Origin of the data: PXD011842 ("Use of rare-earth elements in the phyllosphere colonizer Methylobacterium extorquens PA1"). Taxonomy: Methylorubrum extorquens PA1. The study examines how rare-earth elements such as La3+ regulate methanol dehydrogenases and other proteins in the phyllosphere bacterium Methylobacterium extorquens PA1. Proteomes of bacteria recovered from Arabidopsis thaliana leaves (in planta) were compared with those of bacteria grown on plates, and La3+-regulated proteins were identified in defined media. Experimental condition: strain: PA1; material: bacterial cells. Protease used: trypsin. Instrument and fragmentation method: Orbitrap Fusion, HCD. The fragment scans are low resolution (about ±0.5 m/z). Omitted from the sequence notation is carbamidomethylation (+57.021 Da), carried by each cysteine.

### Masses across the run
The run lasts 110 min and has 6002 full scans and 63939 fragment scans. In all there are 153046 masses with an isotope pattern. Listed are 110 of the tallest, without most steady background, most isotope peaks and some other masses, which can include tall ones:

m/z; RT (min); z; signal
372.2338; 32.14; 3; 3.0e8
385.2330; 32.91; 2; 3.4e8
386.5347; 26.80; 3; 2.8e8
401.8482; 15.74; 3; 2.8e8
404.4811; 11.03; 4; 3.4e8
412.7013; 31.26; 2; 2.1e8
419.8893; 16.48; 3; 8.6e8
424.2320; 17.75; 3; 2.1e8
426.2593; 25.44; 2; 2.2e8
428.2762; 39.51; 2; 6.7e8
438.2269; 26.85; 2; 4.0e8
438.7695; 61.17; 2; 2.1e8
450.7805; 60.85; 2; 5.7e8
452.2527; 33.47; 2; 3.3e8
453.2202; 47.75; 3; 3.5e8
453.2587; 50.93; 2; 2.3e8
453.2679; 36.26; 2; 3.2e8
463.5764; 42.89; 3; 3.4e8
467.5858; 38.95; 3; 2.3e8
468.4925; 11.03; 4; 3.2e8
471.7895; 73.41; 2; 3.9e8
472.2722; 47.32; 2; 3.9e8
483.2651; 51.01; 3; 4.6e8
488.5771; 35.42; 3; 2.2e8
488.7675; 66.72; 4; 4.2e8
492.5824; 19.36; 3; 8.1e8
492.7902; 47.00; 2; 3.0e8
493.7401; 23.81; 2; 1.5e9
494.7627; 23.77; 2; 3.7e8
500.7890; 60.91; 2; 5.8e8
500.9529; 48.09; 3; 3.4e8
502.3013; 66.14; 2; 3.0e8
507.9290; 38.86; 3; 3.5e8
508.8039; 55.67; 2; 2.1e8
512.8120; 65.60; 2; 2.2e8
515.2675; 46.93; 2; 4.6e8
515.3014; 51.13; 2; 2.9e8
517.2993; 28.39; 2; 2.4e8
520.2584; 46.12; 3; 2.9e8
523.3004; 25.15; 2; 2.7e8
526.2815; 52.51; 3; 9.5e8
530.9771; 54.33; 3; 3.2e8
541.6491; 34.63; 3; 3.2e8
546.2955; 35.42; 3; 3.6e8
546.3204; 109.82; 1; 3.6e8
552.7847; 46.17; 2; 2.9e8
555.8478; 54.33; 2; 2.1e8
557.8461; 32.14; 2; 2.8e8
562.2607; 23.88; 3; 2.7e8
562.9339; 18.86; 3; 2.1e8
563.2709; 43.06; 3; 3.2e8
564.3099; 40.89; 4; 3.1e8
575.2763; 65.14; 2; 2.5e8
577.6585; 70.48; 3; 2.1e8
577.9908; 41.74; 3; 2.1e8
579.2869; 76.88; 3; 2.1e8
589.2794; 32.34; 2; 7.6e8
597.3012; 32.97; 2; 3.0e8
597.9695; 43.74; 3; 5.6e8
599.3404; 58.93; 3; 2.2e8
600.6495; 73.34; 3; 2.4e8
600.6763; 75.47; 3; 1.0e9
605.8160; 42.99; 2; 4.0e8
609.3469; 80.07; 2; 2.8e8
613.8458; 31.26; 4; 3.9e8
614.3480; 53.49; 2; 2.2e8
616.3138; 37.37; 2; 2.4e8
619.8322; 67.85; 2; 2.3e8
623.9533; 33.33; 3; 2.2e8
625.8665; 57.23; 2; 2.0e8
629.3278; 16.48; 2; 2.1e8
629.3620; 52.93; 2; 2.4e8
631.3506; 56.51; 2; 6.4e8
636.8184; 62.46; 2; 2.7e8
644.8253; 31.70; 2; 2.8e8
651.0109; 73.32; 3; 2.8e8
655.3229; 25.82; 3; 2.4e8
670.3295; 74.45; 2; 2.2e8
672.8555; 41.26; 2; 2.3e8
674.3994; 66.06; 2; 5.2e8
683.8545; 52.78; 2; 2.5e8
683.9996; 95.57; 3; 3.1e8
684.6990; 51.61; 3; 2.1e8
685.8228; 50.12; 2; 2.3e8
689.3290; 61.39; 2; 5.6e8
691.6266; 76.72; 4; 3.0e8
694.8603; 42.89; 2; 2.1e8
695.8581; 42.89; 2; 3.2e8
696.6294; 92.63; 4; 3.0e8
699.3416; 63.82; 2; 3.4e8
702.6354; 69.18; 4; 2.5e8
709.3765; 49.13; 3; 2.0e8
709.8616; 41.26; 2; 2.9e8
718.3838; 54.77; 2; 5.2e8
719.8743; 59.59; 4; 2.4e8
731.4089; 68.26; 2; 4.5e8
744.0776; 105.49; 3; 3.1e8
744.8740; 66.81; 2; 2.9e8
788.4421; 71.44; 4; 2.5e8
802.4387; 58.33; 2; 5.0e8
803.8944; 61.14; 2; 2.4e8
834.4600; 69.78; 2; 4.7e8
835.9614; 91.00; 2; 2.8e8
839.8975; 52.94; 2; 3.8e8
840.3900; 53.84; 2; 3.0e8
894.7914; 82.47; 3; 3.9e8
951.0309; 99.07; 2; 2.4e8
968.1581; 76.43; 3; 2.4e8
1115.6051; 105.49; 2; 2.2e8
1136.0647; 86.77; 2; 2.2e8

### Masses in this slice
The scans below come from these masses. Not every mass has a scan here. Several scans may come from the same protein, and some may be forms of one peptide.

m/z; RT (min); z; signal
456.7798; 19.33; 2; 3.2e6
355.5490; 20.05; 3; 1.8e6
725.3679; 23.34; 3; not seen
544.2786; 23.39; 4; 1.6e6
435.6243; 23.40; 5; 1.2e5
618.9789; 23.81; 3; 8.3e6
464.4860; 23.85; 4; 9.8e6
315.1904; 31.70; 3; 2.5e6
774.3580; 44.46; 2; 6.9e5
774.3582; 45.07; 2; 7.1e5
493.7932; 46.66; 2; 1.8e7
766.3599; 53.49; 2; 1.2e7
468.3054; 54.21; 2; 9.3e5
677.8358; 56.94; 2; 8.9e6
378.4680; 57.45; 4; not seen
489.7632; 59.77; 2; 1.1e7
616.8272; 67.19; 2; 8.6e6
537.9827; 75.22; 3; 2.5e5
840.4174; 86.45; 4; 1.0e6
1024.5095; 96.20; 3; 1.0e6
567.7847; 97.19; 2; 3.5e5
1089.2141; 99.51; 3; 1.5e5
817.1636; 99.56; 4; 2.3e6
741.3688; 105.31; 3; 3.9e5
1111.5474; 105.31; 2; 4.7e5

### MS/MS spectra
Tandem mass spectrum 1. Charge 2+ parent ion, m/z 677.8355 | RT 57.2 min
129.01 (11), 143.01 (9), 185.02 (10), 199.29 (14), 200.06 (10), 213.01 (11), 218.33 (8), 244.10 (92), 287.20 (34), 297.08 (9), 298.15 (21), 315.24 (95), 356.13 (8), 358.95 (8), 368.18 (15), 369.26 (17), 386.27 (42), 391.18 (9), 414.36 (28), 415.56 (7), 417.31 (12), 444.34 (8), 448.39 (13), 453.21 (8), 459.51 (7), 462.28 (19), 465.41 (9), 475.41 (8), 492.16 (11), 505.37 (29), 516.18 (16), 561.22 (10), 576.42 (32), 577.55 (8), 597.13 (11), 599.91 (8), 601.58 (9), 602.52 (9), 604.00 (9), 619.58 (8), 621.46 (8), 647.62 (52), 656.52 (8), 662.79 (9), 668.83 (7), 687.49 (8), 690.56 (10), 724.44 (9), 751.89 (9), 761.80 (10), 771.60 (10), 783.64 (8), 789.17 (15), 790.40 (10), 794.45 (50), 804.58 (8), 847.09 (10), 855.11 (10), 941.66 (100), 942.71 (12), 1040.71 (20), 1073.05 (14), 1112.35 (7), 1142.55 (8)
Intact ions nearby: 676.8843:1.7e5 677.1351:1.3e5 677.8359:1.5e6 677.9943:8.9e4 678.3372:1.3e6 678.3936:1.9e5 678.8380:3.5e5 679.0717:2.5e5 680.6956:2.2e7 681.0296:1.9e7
Sequences that fit:
* AGDAVFFAAGTEAK, confident, 99%
From: Aspartate--tRNA(Asp/Asn) ligase (aspS, B7KN33, Methylorubrum extorquens)
Fragment annotation: 218.33 [y2]; 448.39 [y4]; 505.37 [y5]; 576.42 [y6]; 647.62 [y7]; 794.45 [y8]; 941.66 [y9]; 1040.71 [y10]; 129.01 [b2]; 244.10 [b3]; 315.24 [b4]; 414.36 [b5]; 561.22 [b6]; 690.56 [b7-18]; 287.20 [a4]; 386.27 [a5]; 668.83 [parent-18^2]; 415.56 [b5 isotope]; 577.55 [y6 isotope]; 942.71 [y9 isotope]

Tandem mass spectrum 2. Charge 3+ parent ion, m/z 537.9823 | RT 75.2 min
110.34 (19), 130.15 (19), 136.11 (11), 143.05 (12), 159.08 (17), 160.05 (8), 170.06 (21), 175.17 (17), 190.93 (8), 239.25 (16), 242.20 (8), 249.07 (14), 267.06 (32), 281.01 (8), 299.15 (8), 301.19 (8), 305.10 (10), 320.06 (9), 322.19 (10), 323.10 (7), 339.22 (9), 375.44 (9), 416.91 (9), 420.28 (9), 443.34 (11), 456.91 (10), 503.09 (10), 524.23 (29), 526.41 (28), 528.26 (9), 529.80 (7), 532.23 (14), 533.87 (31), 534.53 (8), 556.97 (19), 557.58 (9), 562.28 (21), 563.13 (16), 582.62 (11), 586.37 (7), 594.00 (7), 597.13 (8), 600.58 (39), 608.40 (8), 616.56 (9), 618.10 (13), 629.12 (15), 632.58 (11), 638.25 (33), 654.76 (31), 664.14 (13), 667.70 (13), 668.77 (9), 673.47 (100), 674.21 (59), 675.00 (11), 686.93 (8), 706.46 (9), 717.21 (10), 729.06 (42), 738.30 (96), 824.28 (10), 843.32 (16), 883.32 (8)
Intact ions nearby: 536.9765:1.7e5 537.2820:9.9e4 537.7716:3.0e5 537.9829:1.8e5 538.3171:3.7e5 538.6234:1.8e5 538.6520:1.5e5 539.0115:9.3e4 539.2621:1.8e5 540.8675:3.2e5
Sequences that fit:
* HEAGLVYLLTALRR, probable, 95%
From: PepSY domain-containing protein (KEC54_08230, A0AAX3WLF5, Methylorubrum extorquens)
Fragment annotation: 175.17 [y1]; 638.25 [y11^2]; 673.47 [y12^2]; 738.30 [y13^2]; 267.06 [b2]; 883.32 [b8]; 600.58 [y10-18^2]; 249.07 [b2-18]; 320.06 [b3-18]; 729.06 [y13-18^2 or y6]; 532.23 [parent-18^3]; 136.11 [Y immonium]

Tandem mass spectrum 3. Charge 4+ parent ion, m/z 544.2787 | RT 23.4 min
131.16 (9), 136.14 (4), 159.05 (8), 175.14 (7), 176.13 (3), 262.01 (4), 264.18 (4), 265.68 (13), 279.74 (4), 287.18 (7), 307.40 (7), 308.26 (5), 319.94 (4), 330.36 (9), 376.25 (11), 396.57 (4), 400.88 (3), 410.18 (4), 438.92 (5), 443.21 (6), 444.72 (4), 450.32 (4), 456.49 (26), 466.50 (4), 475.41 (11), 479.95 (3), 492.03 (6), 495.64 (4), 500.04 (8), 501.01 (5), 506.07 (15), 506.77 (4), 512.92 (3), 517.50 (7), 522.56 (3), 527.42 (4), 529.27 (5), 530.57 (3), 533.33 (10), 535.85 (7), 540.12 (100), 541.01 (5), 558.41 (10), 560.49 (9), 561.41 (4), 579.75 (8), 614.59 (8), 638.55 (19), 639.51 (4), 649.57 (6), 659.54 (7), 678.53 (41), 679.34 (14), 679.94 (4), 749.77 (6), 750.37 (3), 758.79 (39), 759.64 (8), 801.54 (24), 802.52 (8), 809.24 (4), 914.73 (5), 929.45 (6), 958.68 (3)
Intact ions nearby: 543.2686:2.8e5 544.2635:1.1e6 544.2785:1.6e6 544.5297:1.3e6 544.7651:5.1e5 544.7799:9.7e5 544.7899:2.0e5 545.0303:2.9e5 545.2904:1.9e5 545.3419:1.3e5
Sequences that fit:
* YRTHTCGAIRPSDVGQTVR, confident, 99%
From: Aspartate--tRNA(Asp/Asn) ligase (aspS, B7KN33, Methylorubrum extorquens)
Fragment annotation: 175.14 [y1]; 560.49 [y5]; 958.68 [y9]; 479.95 [y9^2]; 614.59 [y11^2]; 678.53 [y13^2]; 809.24 [y15^2]; 801.54 [b6-18]; 330.36 [b5^2 or y6^2]; 506.07 [y14^3 or b13^3]; 758.79 [y14^2 or b13^2]; 561.41 [y5 isotope]

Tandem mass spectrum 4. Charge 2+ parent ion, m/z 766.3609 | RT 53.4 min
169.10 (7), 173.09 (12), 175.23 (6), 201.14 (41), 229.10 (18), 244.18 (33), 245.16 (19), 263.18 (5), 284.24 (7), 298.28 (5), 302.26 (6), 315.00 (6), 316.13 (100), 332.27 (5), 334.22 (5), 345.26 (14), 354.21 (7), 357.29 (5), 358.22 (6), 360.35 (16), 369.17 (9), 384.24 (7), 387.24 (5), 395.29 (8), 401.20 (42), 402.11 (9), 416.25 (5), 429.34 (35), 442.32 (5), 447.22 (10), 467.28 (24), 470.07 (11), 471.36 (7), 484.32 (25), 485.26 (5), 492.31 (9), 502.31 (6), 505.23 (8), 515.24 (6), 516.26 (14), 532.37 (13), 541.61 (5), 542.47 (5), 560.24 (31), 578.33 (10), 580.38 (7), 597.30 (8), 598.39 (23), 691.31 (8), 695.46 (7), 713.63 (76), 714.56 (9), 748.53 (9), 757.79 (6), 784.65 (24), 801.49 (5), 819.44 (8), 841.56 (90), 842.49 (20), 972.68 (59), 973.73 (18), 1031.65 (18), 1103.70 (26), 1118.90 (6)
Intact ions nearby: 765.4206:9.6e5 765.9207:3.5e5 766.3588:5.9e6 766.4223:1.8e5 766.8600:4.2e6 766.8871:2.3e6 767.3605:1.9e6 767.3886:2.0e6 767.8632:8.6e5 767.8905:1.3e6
Sequences that fit:
* AEDLMMGAPAEATPK, confident, 99%
From: Aspartate--tRNA(Asp/Asn) ligase (aspS, B7KN33, Methylorubrum extorquens)
Fragment annotation: 244.18 [y2]; 345.26 [y3]; 416.25 [y4]; 713.63 [y7]; 357.29 [y7^2]; 784.65 [y8]; 841.56 [y9]; 972.68 [y10]; 1103.70 [y11]; 201.14 [b2]; 316.13 [b3]; 429.34 [b4]; 560.24 [b5]; 691.31 [b6]; 748.53 [b7]; 819.44 [b8]; 598.39 [y6-18]; 695.46 [y7-18]; 298.28 [b3-18]; 801.49 [b8-18]; 173.09 [a2]; 532.37 [a5]; 714.56 [y7 isotope]; 842.49 [y9 isotope]; 973.73 [y10 isotope]

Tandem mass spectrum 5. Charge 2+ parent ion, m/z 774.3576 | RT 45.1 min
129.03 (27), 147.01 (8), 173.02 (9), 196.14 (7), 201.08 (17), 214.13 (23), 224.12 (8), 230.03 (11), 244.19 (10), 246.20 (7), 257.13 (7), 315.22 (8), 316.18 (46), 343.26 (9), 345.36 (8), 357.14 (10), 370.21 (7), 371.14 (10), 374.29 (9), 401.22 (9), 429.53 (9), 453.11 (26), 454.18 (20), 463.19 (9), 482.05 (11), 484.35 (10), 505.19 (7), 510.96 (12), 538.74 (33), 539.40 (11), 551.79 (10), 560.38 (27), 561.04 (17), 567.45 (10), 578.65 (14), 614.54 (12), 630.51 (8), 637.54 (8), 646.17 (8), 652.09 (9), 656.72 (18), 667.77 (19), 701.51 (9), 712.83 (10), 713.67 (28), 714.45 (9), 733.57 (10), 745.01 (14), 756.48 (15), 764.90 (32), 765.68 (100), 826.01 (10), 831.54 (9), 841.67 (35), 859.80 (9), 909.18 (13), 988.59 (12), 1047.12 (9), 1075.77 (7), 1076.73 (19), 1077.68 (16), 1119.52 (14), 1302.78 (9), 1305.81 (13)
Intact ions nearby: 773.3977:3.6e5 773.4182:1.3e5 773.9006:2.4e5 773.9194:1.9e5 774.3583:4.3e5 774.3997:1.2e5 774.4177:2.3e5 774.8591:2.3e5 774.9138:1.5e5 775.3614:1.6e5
Against scan 4, the neutral mass is about 15.99 Da heavier. Recurring here: that scan's b2, b3, b4, b5, y2, y3, y7 and y9. Moved by the same mass: that scan's y10 to 988.59, y11 to 1119.52.
Sequences that fit:
* AEDLMM(ox)GAPAEATPK, probable, 95%
From: Aspartate--tRNA(Asp/Asn) ligase (aspS, B7KN33, Methylorubrum extorquens)
Fragment annotation: 147.01 [y1]; 244.19 [y2]; 345.36 [y3]; 713.67 [y7]; 841.67 [y9]; 988.59 [y10]; 1119.52 [y11]; 201.08 [b2]; 316.18 [b3]; 429.53 [b4]; 560.38 [b5]; 173.02 [a2]; 401.22 [a4]; 765.68 [parent-18^2]

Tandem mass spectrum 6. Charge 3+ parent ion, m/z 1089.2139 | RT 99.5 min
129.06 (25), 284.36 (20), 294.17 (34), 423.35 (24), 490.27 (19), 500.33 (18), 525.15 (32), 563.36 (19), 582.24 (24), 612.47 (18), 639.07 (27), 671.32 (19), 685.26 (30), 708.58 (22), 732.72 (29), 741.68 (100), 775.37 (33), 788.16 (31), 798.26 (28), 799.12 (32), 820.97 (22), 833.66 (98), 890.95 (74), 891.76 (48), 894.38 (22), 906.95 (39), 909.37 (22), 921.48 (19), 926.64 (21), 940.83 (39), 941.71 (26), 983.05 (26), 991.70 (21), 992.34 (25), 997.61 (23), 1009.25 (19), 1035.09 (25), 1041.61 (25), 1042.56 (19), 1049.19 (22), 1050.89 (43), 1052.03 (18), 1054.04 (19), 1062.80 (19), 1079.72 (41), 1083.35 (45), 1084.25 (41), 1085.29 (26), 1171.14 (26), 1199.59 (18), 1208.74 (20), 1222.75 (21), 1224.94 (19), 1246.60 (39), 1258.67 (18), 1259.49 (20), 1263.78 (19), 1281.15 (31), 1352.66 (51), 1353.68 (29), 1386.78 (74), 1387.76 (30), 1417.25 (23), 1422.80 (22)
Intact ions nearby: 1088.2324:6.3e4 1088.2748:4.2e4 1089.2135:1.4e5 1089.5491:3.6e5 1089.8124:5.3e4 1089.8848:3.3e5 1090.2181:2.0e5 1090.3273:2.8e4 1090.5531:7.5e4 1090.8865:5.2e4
Sequences that fit:
* YGVDKPDLRNPLIIADVTDEFADDAVEFK, confident, 99%
From: Aspartate--tRNA(Asp/Asn) ligase (aspS, B7KN33, Methylorubrum extorquens)
Fragment annotation: 294.17 [y2]; 423.35 [y3]; 708.58 [y6]; 894.38 [y8]; 1041.61 [y9]; 1386.78 [y12]; 1246.60 [y22^2]; 1352.66 [y24^2]; 563.36 [b5]; 775.37 [b7]; 685.26 [b12^2]; 741.68 [b13^2]; 798.26 [b14^2]; 833.66 [b15^2]; 890.95 [b16^2]; 940.83 [b17^2]; 129.06 [y1-18]; 1083.35 [parent-18^3]; 1042.56 [y9 isotope]; 1387.76 [y12 isotope]

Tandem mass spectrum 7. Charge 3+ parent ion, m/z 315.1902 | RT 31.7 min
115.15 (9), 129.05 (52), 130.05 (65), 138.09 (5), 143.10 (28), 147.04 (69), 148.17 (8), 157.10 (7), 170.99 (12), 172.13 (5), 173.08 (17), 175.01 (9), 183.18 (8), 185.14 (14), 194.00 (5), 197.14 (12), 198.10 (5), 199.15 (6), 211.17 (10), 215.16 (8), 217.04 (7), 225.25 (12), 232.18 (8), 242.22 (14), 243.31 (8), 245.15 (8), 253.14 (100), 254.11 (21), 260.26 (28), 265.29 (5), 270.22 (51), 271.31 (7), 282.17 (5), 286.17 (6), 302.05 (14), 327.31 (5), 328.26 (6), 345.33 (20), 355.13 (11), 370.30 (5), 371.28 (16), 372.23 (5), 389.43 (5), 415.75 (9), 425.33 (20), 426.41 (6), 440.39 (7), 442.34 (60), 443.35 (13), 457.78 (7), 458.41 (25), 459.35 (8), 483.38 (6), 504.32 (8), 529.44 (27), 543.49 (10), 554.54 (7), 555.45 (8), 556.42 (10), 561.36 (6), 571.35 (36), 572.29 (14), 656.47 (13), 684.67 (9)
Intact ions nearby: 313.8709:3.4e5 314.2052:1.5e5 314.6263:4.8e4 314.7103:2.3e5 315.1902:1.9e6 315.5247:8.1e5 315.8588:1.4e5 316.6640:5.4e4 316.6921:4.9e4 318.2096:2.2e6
Sequences that fit:
* IRIGDELK, confident, 99%
From: Aspartate--tRNA(Asp/Asn) ligase (aspS, B7KN33, Methylorubrum extorquens)
Fragment annotation: 147.04 [y1]; 260.26 [y2]; 389.43 [y3]; 504.32 [y4]; 253.14 [y4^2]; 561.36 [y5]; 415.75 [y7^2]; 270.22 [b2]; 440.39 [b4]; 555.45 [b5]; 129.05 [y1-18]; 371.28 [y3-18]; 242.22 [a2 or y2-18]

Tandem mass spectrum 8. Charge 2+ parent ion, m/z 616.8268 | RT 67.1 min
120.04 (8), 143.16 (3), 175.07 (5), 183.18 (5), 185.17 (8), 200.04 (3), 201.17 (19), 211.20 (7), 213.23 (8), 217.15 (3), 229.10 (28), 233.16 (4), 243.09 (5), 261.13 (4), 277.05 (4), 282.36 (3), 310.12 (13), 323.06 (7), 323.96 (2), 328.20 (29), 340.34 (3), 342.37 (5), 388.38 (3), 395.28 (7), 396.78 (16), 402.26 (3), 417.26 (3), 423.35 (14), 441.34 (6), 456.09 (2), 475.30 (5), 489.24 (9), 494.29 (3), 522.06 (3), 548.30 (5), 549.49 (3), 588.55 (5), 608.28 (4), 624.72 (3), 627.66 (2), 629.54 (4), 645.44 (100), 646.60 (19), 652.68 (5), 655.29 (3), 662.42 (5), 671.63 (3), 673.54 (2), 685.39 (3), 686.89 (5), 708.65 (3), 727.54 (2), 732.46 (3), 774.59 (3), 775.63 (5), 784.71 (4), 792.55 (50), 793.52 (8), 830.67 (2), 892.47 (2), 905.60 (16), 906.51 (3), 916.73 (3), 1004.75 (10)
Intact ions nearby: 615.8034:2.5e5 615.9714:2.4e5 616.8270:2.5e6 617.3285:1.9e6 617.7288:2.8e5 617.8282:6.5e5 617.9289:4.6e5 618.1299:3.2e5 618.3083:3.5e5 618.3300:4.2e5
Sequences that fit:
* EVVLFPMNQR, confident, 99%
From: Aspartate--tRNA(Asp/Asn) ligase (aspS, B7KN33, Methylorubrum extorquens)
Fragment annotation: 417.26 [y3]; 548.30 [y4]; 645.44 [y5]; 792.55 [y6]; 396.78 [y6^2]; 905.60 [y7]; 1004.75 [y8]; 229.10 [b2]; 328.20 [b3]; 441.34 [b4]; 588.55 [b5]; 685.39 [b6]; 211.20 [b2-18]; 310.12 [b3-18]; 423.35 [b4-18]; 201.17 [a2]; 120.04 [F immonium]; 646.60 [y5 isotope]; 793.52 [y6 isotope]; 906.51 [y7 isotope]

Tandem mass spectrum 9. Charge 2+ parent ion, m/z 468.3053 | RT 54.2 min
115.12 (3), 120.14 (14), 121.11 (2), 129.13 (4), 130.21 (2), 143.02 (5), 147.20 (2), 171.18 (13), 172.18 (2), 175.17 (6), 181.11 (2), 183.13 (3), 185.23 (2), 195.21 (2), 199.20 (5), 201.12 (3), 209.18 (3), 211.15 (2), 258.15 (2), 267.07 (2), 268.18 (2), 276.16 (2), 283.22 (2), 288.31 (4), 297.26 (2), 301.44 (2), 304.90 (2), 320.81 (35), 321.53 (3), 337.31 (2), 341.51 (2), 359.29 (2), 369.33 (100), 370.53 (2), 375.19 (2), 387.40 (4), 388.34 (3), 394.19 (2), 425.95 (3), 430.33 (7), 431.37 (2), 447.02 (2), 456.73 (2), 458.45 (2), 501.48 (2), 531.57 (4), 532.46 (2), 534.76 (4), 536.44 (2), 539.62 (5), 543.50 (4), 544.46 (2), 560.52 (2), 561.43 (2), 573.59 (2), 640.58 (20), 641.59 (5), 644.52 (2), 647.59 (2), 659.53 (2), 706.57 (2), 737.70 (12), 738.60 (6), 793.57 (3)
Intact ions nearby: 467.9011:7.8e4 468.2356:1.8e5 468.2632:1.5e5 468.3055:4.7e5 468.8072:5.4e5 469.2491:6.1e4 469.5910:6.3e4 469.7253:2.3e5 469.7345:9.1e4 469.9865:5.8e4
Sequences that fit:
* VVPPIAAIR, confident, 98%
From: PepSY domain-containing protein (KEC54_08230, A0AAX3WLF5, Methylorubrum extorquens)
Fragment annotation: 175.17 [y1]; 288.31 [y2]; 430.33 [y4]; 543.50 [y5]; 640.58 [y6]; 320.81 [y6^2]; 737.70 [y7]; 369.33 [y7^2]; 199.20 [b2]; 171.18 [a2]; 431.37 [y4 isotope]; 641.59 [y6 isotope]; 738.60 [y7 isotope]

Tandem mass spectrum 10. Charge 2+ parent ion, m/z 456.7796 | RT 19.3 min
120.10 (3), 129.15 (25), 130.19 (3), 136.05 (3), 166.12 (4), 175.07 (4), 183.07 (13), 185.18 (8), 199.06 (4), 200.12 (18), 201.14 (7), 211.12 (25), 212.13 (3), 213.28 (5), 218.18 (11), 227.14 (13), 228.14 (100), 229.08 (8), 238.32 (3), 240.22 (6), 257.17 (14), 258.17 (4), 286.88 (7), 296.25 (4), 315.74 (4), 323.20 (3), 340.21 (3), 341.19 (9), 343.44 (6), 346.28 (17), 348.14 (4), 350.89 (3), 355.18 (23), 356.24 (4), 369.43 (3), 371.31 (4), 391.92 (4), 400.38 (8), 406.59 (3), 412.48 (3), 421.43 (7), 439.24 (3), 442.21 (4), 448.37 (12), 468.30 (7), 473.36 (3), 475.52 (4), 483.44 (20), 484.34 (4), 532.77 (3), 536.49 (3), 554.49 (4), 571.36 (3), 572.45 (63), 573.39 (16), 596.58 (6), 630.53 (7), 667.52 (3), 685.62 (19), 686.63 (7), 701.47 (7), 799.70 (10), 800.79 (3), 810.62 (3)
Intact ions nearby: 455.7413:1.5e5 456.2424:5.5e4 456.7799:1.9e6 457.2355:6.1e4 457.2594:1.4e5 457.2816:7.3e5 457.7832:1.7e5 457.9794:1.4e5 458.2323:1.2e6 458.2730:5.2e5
Sequences that fit:
* LNLPEKKA, confident, 99%
From: Aspartate--tRNA(Asp/Asn) ligase (aspS, B7KN33, Methylorubrum extorquens)
Fragment annotation: 218.18 [y2]; 346.28 [y3]; 572.45 [y5]; 685.62 [y6]; 799.70 [y7]; 400.38 [y7^2]; 228.14 [b2]; 341.19 [b3]; 211.12 [b2-17]; 323.20 [b3-18]; 200.12 [a2 or y2-18]; 573.39 [y5 isotope]; 686.63 [y6 isotope]; 800.79 [y7 isotope]

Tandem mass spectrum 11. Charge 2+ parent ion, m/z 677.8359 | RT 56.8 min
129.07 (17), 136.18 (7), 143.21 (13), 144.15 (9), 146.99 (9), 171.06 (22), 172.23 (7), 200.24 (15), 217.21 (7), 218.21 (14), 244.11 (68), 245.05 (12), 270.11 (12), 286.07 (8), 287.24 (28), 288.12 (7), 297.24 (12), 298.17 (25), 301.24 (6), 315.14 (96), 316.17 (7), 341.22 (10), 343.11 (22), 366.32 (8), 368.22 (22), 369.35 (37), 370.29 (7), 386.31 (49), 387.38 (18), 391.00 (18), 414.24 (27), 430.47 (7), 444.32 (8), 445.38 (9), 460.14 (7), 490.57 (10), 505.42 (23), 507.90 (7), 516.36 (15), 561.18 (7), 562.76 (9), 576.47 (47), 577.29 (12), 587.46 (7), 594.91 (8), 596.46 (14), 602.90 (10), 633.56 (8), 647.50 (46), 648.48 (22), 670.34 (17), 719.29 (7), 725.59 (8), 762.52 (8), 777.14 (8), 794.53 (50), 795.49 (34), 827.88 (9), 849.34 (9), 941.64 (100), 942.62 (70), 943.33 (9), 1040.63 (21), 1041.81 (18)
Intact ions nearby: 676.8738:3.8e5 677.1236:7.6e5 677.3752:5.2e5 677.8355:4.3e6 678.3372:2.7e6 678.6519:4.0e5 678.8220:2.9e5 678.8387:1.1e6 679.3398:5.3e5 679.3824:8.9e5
Same precursor as scan 1 and at about the same time. Recurring here: that scan's b6, y2, y5, y6, y7, y8, y9 and y10.
Sequences that fit:
* AGDAVFFAAGTEAK, confident, 99%
From: Aspartate--tRNA(Asp/Asn) ligase (aspS, B7KN33, Methylorubrum extorquens)
Fragment annotation: 146.99 [y1]; 218.21 [y2]; 505.42 [y5]; 576.47 [y6]; 647.50 [y7]; 794.53 [y8]; 941.64 [y9]; 1040.63 [y10]; 129.07 [b2]; 244.11 [b3]; 315.14 [b4]; 414.24 [b5]; 561.18 [b6]; 200.24 [y2-18]; 430.47 [y4-18]; 633.56 [y13-18^2]; 297.24 [b4-18]; 287.24 [a4]; 386.31 [a5]; 577.29 [y6 isotope]; 648.48 [y7 isotope]; 942.62 [y9 isotope]

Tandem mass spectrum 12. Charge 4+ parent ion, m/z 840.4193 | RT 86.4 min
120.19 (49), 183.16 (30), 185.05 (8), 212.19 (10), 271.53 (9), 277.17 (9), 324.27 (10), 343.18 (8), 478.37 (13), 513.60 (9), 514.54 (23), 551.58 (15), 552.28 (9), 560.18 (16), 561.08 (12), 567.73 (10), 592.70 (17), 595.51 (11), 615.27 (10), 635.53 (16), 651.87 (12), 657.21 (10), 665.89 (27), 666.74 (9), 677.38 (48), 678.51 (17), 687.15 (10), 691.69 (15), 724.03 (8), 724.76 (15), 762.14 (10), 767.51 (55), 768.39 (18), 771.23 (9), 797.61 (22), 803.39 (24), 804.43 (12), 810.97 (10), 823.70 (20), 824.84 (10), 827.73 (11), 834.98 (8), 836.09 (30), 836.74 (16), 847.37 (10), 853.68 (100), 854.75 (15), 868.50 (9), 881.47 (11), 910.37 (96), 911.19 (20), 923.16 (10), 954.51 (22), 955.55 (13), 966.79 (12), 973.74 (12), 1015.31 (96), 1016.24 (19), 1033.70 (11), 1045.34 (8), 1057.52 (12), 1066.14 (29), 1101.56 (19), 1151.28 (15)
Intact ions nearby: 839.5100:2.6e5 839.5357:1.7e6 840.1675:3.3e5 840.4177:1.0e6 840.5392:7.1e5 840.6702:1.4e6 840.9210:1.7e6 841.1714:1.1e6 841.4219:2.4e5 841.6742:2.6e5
Sequences that fit:
* MREGGFFEFQTPILTASSPEGARDYLVPSR, probable, 90%
From: Aspartate--tRNA(Asp/Asn) ligase (aspS, B7KN33, Methylorubrum extorquens)
Fragment annotation: 724.03 [y13^2]; 767.51 [y14^2]; 803.39 [y15^2]; 853.68 [y16^2]; 910.37 [y17^2]; 966.79 [y18^2]; 1015.31 [y19^2]; 677.38 [y19^3]; 954.51 [b8]; 1101.56 [b9]; 551.58 [b9^2]; 615.27 [b10^2]; 665.89 [b11^2]; 771.23 [b13^2]; 827.73 [b14^2]; 836.09 [parent-18^4]; 120.19 [F immonium]; 955.55 [b8 isotope]

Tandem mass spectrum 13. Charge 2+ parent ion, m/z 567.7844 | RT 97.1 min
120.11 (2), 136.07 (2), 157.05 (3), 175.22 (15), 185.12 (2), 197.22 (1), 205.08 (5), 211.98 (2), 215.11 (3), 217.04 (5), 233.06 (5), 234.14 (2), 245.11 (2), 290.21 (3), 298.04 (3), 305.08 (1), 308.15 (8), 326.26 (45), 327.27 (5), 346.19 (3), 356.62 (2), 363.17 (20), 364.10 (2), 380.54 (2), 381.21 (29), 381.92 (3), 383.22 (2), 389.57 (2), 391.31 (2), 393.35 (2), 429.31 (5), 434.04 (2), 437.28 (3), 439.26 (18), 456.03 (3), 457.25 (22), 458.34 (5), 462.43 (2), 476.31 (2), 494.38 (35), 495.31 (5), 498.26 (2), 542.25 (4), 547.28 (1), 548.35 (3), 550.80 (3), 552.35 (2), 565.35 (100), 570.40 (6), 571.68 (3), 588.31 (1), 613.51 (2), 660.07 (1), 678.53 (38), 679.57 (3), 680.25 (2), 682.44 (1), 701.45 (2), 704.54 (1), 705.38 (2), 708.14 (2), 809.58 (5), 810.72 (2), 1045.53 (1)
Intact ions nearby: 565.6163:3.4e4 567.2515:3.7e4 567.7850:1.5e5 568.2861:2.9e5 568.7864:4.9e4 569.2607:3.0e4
Sequences that fit:
* (pyro)-QLTMIAGFDR, confident, 99%
From: Aspartate--tRNA(Asp/Asn) ligase (aspS, B7KN33, Methylorubrum extorquens)
Fragment annotation: 175.22 [y1]; 290.21 [y2]; 437.28 [y3]; 494.38 [y4]; 565.35 [y5]; 678.53 [y6]; 809.58 [y7]; 456.03 [y8^2]; 326.26 [b3]; 457.25 [b4]; 570.40 [b5]; 548.35 [y5-17]; 308.15 [b3-18]; 439.26 [b4-18]; 429.31 [a4]; 120.11 [F immonium]; 458.34 [b4 isotope]; 495.31 [y4 isotope]; 679.57 [y6 isotope]; 810.72 [y7 isotope]

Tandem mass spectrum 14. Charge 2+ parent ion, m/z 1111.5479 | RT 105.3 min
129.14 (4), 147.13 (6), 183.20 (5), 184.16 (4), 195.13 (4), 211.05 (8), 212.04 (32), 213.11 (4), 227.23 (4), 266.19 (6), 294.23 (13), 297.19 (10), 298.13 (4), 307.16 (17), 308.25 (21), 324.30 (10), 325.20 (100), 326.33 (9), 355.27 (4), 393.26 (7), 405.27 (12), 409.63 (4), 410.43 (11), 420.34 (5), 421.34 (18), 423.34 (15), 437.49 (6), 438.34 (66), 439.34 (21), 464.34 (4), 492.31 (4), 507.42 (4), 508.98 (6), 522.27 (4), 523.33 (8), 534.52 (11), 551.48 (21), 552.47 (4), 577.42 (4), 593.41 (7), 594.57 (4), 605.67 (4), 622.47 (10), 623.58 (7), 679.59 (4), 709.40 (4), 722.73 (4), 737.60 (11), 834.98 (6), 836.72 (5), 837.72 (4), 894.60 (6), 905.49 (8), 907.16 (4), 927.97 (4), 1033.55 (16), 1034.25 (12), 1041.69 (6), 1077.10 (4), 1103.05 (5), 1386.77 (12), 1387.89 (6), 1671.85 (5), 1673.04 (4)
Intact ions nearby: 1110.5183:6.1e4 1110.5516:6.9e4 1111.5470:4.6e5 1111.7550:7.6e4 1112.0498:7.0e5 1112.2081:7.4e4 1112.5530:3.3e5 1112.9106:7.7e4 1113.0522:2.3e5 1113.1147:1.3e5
Compared with scan 6, the neutral mass is about 1043.54 Da lighter. Recurring here: that scan's y2, y3, y8, y9 and y12.
Sequences that fit:
* NPLIIADVTDEFADDAVEFK, confident, 99%
From: Aspartate--tRNA(Asp/Asn) ligase (aspS, B7KN33, Methylorubrum extorquens)
Fragment annotation: 147.13 [y1]; 294.23 [y2]; 423.34 [y3]; 522.27 [y4]; 593.41 [y5]; 894.60 [y8]; 1041.69 [y9]; 1386.77 [y12]; 1671.85 [y15]; 212.04 [b2]; 325.20 [b3]; 438.34 [b4]; 551.48 [b5]; 622.47 [b6]; 737.60 [b7]; 129.14 [y1-18]; 405.27 [y3-18]; 195.13 [b2-17]; 307.16 [b3-18]; 308.25 [b3-17]; 420.34 [b4-18]; 421.34 [b4-17]; 534.52 [b5-17]; 297.19 [a3]; 410.43 [a4]; 523.33 [a5]; 709.40 [a7]; 439.34 [b4 isotope]; 552.47 [b5 isotope]; 1387.89 [y12 isotope]; 1673.04 [y15 isotope]

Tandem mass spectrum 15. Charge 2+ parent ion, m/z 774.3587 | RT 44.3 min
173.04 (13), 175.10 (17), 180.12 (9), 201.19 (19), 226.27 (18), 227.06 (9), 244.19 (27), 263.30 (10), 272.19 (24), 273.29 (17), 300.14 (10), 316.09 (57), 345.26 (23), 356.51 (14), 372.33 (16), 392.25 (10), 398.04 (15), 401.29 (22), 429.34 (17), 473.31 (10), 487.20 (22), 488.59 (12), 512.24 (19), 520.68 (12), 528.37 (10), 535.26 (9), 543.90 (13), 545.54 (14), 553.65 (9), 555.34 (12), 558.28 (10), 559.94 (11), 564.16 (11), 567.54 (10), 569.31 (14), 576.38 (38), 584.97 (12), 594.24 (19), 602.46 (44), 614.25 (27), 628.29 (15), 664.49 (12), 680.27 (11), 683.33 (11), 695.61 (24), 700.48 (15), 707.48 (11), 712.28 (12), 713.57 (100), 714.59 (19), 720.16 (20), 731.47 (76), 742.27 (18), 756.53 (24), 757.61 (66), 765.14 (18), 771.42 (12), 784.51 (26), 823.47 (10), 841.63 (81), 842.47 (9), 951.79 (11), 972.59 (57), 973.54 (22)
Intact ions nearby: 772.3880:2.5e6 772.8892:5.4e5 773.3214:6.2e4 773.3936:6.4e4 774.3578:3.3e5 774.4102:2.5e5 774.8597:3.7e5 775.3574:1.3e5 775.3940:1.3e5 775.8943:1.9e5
The same precursor as scan 5. A modification may sit on another residue here, which would move the fragments between the two sites. Shared peaks include that scan's b2, b3, b4, y2, y3, y7 and y9.
Sequences that fit:
* AEDLM(ox)MGAPAEATPK, confident, 98%
From: Aspartate--tRNA(Asp/Asn) ligase (aspS, B7KN33, Methylorubrum extorquens)
Fragment annotation: 244.19 [y2]; 345.26 [y3]; 545.54 [y5]; 713.57 [y7]; 784.51 [y8]; 841.63 [y9]; 972.59 [y10]; 201.19 [b2]; 316.09 [b3]; 429.34 [b4]; 576.38 [b5]; 707.48 [b6]; 226.27 [y2-18]; 528.37 [y5-17]; 558.28 [b5-18]; 173.04 [a2]; 401.29 [a4]; 714.59 [y7 isotope]; 842.47 [y9 isotope]; 973.54 [y10 isotope]

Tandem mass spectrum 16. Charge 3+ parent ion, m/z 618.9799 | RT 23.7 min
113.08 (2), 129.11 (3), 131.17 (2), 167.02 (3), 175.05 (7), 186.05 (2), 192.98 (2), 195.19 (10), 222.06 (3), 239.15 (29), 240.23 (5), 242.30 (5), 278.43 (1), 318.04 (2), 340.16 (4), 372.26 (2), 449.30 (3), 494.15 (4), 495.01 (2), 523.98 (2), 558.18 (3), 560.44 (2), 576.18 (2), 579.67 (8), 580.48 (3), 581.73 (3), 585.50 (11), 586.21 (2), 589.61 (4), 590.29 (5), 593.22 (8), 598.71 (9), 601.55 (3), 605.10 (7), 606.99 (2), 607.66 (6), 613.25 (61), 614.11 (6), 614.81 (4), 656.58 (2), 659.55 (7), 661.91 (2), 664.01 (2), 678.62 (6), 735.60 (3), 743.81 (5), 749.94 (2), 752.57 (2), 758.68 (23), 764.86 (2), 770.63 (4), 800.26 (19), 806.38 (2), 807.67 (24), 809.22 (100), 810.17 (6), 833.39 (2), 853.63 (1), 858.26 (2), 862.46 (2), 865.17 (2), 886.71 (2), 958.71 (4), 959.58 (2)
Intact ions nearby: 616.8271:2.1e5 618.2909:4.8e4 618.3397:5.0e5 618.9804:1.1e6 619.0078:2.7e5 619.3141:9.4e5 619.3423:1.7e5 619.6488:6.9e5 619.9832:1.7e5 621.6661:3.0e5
Against scan 3, the neutral mass is about 319.17 Da lighter. The peaks in common include scan 3's y1, y5, y9, y13^2 and y15^2.
Sequences that fit:
* THTCGAIRPSDVGQTVR, confident, 99%
From: Aspartate--tRNA(Asp/Asn) ligase (aspS, B7KN33, Methylorubrum extorquens)
Fragment annotation: 175.05 [y1]; 560.44 [y5]; 659.55 [y6]; 958.71 [y9]; 678.62 [y13^2]; 758.68 [y14^2]; 809.22 [y15^2]; 585.50 [y16^3]; 239.15 [b2]; 340.16 [b3]; 449.30 [b8^2]; 598.71 [b11^2]; 800.26 [y15-18^2 or y15-17^2]; 613.25 [parent-18^3]; 959.58 [y9 isotope]

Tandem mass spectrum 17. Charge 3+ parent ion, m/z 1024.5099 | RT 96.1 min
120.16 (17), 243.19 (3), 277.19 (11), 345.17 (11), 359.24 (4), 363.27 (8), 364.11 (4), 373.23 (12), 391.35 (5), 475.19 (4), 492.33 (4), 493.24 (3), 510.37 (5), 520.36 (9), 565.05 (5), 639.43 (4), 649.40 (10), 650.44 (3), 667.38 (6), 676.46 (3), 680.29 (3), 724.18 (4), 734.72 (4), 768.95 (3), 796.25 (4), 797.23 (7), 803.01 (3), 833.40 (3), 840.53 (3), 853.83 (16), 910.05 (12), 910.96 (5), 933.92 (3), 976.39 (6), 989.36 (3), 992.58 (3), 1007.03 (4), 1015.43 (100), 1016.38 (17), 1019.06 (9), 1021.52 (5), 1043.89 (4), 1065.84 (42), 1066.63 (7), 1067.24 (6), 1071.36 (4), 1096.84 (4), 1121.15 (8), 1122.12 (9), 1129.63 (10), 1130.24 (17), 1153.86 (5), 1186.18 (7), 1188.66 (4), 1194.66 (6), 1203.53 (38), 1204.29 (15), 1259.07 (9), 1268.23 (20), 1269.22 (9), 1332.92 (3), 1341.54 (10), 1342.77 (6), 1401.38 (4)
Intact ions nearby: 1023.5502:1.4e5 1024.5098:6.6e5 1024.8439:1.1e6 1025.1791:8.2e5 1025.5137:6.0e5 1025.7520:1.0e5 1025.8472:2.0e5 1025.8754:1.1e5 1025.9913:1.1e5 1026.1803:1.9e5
Against scan 12, this peptide measures about 287.14 Da lighter. The peaks in common include scan 12's y15^2, y16^2, y17^2 and y19^2. Shifted by that mass: scan 12's b8 to 667.38 (b6 here).
Sequences that fit:
* EGGFFEFQTPILTASSPEGARDYLVPSR, probable, 90%
From: Aspartate--tRNA(Asp/Asn) ligase (aspS, B7KN33, Methylorubrum extorquens)
Fragment annotation: 359.24 [y3]; 803.01 [y15^2]; 853.83 [y16^2]; 910.05 [y17^2]; 1015.43 [y19^2]; 1065.84 [y20^2]; 1129.63 [y21^2]; 1203.53 [y22^2]; 391.35 [b4]; 667.38 [b6]; 373.23 [b4-18]; 520.36 [b5-18]; 649.40 [b6-18]; 796.25 [b7-18]; 363.27 [a4]; 1259.07 [y23-18^2 or y23-17^2]; 1341.54 [y24^2 or y12-18]; 120.16 [F immonium]; 650.44 [b6-18 isotope]

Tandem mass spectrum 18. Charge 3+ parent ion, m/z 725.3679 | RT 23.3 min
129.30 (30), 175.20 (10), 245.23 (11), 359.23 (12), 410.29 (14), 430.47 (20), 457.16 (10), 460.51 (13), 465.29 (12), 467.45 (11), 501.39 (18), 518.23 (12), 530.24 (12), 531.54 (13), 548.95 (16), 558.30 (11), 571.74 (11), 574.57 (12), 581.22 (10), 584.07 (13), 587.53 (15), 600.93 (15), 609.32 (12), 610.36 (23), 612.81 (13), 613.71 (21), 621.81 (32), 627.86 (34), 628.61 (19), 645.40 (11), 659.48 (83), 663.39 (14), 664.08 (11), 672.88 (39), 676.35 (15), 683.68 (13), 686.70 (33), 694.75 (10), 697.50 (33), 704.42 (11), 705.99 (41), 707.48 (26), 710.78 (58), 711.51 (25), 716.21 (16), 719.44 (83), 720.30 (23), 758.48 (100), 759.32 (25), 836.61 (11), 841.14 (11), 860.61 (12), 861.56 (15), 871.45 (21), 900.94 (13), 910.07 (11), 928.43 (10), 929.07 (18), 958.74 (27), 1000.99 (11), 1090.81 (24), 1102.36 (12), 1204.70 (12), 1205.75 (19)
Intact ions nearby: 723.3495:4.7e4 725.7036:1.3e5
Sequences that fit:
* YRTHTCGAIRPSDVGQTVR, confident, 98%
From: Aspartate--tRNA(Asp/Asn) ligase (aspS, B7KN33, Methylorubrum extorquens)
Fragment annotation: 175.20 [y1]; 861.56 [y8]; 958.74 [y9]; 928.43 [y17^2]; 836.61 [b15^2]; 410.29 [b6^2 or y11^3]; 659.48 [y6 or b5]; 758.48 [y14^2 or b13^2]; 719.44 [parent-18^3]

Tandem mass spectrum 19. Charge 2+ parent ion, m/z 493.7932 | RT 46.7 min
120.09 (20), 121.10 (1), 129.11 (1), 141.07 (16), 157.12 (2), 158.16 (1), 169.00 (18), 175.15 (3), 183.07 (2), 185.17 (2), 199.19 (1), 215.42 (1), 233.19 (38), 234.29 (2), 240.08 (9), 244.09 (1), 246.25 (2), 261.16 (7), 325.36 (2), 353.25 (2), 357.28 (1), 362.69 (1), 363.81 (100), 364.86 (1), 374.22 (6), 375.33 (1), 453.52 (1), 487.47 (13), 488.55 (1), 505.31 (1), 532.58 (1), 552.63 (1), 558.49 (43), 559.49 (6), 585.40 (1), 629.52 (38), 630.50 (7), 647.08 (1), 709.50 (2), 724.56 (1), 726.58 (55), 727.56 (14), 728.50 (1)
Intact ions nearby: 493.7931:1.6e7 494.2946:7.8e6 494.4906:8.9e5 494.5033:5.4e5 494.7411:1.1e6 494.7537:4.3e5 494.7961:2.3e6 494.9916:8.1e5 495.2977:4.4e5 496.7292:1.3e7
Sequences that fit:
* FIPAAIQAR, confident, 99%
From: Aspartate--tRNA(Asp/Asn) ligase (aspS, B7KN33, Methylorubrum extorquens)
Fragment annotation: 175.15 [y1]; 246.25 [y2]; 374.22 [y3]; 487.47 [y4]; 558.49 [y5]; 629.52 [y6]; 726.58 [y7]; 363.81 [y7^2]; 261.16 [b2]; 233.19 [a2]; 375.33 [y3 isotope]; 488.55 [y4 isotope]; 559.49 [y5 isotope]; 630.50 [y6 isotope]; 727.56 [y7 isotope]

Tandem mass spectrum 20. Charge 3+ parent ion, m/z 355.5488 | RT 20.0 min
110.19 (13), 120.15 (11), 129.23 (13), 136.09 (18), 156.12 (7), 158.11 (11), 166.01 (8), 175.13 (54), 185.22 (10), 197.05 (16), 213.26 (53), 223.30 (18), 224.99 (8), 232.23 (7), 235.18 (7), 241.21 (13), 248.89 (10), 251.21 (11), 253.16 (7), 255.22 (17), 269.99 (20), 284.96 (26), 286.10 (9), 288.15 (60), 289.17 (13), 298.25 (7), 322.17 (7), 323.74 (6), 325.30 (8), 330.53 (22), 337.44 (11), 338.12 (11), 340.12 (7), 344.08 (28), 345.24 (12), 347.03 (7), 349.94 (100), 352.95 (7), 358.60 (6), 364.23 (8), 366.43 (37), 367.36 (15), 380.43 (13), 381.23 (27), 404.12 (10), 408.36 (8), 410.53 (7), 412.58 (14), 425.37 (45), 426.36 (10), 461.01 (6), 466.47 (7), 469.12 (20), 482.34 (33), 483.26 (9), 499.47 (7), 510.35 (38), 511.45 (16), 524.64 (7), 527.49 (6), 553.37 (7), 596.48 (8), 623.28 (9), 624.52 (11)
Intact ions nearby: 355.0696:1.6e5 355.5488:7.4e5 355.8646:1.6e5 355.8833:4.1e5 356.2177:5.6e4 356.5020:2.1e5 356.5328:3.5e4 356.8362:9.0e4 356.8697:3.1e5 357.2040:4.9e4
Sequences that fit:
* QLRELHIR, confident, 99%
From: Aspartate--tRNA(Asp/Asn) ligase (aspS, B7KN33, Methylorubrum extorquens)
Fragment annotation: 175.13 [y1]; 288.15 [y2]; 425.37 [y3]; 213.26 [y3^2]; 412.58 [y6^2]; 469.12 [y7^2]; 527.49 [b4]; 158.11 [y1-17]; 349.94 [parent-18^3]; 110.19 [H immonium]; 426.36 [y3 isotope]

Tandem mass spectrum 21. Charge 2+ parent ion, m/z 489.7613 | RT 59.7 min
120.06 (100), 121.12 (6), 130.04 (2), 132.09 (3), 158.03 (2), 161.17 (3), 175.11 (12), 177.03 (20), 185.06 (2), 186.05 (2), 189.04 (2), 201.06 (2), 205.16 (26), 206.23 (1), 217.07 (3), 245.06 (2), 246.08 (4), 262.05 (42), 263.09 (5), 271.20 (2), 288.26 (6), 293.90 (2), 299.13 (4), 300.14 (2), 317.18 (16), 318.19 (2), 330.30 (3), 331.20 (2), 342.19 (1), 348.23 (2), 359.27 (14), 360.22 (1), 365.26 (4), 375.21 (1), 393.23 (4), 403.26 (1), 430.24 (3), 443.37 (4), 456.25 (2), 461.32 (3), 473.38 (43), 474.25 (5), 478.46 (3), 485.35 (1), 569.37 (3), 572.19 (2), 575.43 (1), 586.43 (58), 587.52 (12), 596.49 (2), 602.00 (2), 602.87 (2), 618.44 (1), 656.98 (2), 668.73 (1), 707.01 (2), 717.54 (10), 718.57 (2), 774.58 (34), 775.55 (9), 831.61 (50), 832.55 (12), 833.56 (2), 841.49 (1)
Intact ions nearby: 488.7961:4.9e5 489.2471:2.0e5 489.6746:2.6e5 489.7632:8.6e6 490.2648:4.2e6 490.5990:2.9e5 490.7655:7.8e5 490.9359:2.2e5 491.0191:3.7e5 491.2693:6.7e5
Sequences that fit:
* FGGMLNALR, confident, 99%
From: Aspartate--tRNA(Asp/Asn) ligase (aspS, B7KN33, Methylorubrum extorquens)
Fragment annotation: 175.11 [y1]; 288.26 [y2]; 359.27 [y3]; 473.38 [y4]; 586.43 [y5]; 717.54 [y6]; 774.58 [y7]; 831.61 [y8]; 205.16 [b2]; 262.05 [b3]; 393.23 [b4]; 569.37 [y5-17]; 177.03 [a2]; 365.26 [a4]; 360.22 [y3 isotope]; 474.25 [y4 isotope]; 587.52 [y5 isotope]; 718.57 [y6 isotope]; 775.55 [y7 isotope]; 832.55 [y8 isotope]

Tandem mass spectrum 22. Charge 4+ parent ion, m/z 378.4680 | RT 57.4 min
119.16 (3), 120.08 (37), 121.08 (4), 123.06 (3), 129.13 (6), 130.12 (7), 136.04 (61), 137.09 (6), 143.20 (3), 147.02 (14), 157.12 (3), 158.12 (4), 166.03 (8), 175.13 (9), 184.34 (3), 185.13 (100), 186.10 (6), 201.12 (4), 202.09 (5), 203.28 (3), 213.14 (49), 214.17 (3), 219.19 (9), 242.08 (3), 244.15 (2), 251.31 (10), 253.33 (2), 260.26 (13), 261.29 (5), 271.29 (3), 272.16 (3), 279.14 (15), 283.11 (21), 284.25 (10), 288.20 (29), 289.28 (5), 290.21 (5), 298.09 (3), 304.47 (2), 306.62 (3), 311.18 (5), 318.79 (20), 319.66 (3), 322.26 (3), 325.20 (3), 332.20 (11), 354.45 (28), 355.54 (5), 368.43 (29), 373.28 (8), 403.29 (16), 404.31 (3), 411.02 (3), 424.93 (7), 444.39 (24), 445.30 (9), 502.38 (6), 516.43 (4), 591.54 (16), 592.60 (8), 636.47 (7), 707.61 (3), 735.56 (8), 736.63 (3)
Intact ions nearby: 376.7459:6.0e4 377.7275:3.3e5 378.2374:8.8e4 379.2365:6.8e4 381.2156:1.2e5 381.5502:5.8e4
Sequences that fit:
* IRDHGGVLFIDLR, confident, 99%
From: Aspartate--tRNA(Asp/Asn) ligase (aspS, B7KN33, Methylorubrum extorquens)
Fragment annotation: 175.13 [y1]; 288.20 [y2]; 403.29 [y3]; 516.43 [y4]; 332.20 [y5^2]; 136.04 [b2^2]; 636.47 [b6]; 318.79 [b6^2]; 213.14 [b6^3]; 735.56 [b7]; 368.43 [b7^2]; 120.08 [F immonium]; 404.31 [y3 isotope]; 736.63 [b7 isotope]

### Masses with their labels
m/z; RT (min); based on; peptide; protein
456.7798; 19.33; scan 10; LNLPEKKA; aspS
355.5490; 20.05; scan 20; QLRELHIR; aspS
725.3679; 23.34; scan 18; YRTHTCGAIRPSDVGQTVR; aspS
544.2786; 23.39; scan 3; YRTHTCGAIRPSDVGQTVR; aspS
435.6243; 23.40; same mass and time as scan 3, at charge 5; YRTHTCGAIRPSDVGQTVR; aspS
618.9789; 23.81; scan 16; THTCGAIRPSDVGQTVR; aspS
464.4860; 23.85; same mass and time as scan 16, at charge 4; THTCGAIRPSDVGQTVR; aspS
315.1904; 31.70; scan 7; IRIGDELK; aspS
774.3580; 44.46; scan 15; AEDLM(ox)MGAPAEATPK; aspS
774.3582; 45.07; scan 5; AEDLMM(ox)GAPAEATPK; aspS
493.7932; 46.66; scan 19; FIPAAIQAR; aspS
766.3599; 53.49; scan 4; AEDLMMGAPAEATPK; aspS
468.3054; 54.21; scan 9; VVPPIAAIR; PepSY domain-containing protein (A0AAX3WLF5)
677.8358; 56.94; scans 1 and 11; AGDAVFFAAGTEAK; aspS
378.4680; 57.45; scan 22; IRDHGGVLFIDLR; aspS
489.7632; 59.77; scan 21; FGGMLNALR; aspS
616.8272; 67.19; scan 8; EVVLFPMNQR; aspS
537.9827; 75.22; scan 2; HEAGLVYLLTALRR; PepSY domain-containing protein (A0AAX3WLF5)
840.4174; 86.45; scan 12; MREGGFFEFQTPILTASSPEGARDYLVPSR; aspS
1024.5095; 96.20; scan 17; EGGFFEFQTPILTASSPEGARDYLVPSR; aspS
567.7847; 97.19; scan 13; (pyro)-QLTMIAGFDR; aspS
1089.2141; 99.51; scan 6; YGVDKPDLRNPLIIADVTDEFADDAVEFK; aspS
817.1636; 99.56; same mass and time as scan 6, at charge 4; YGVDKPDLRNPLIIADVTDEFADDAVEFK; aspS
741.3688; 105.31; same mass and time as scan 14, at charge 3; NPLIIADVTDEFADDAVEFK; aspS
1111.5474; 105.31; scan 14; NPLIIADVTDEFADDAVEFK; aspS

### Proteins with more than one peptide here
- Scans 1, 3, 4, 5, 6, 7, 8, 10, 11, 12, 13, 14, 15, 16, 17, 18, 19, 20, 21 and 22: 16 peptides of Aspartate--tRNA(Asp/Asn) ligase (aspS, B7KN33, Methylorubrum extorquens). These scans cover residues 4-22, 30-42, 156-185, 203-212, 286-314, 378-386, 395-408, 418-425, 528-536 and 564-604 of its 604 residues.
- Scans 2 and 9: 2 peptides of PepSY domain-containing protein (KEC54_08230, A0AAX3WLF5, Methylorubrum extorquens). These scans cover residues 119-127 and 146-159 of its 179 residues.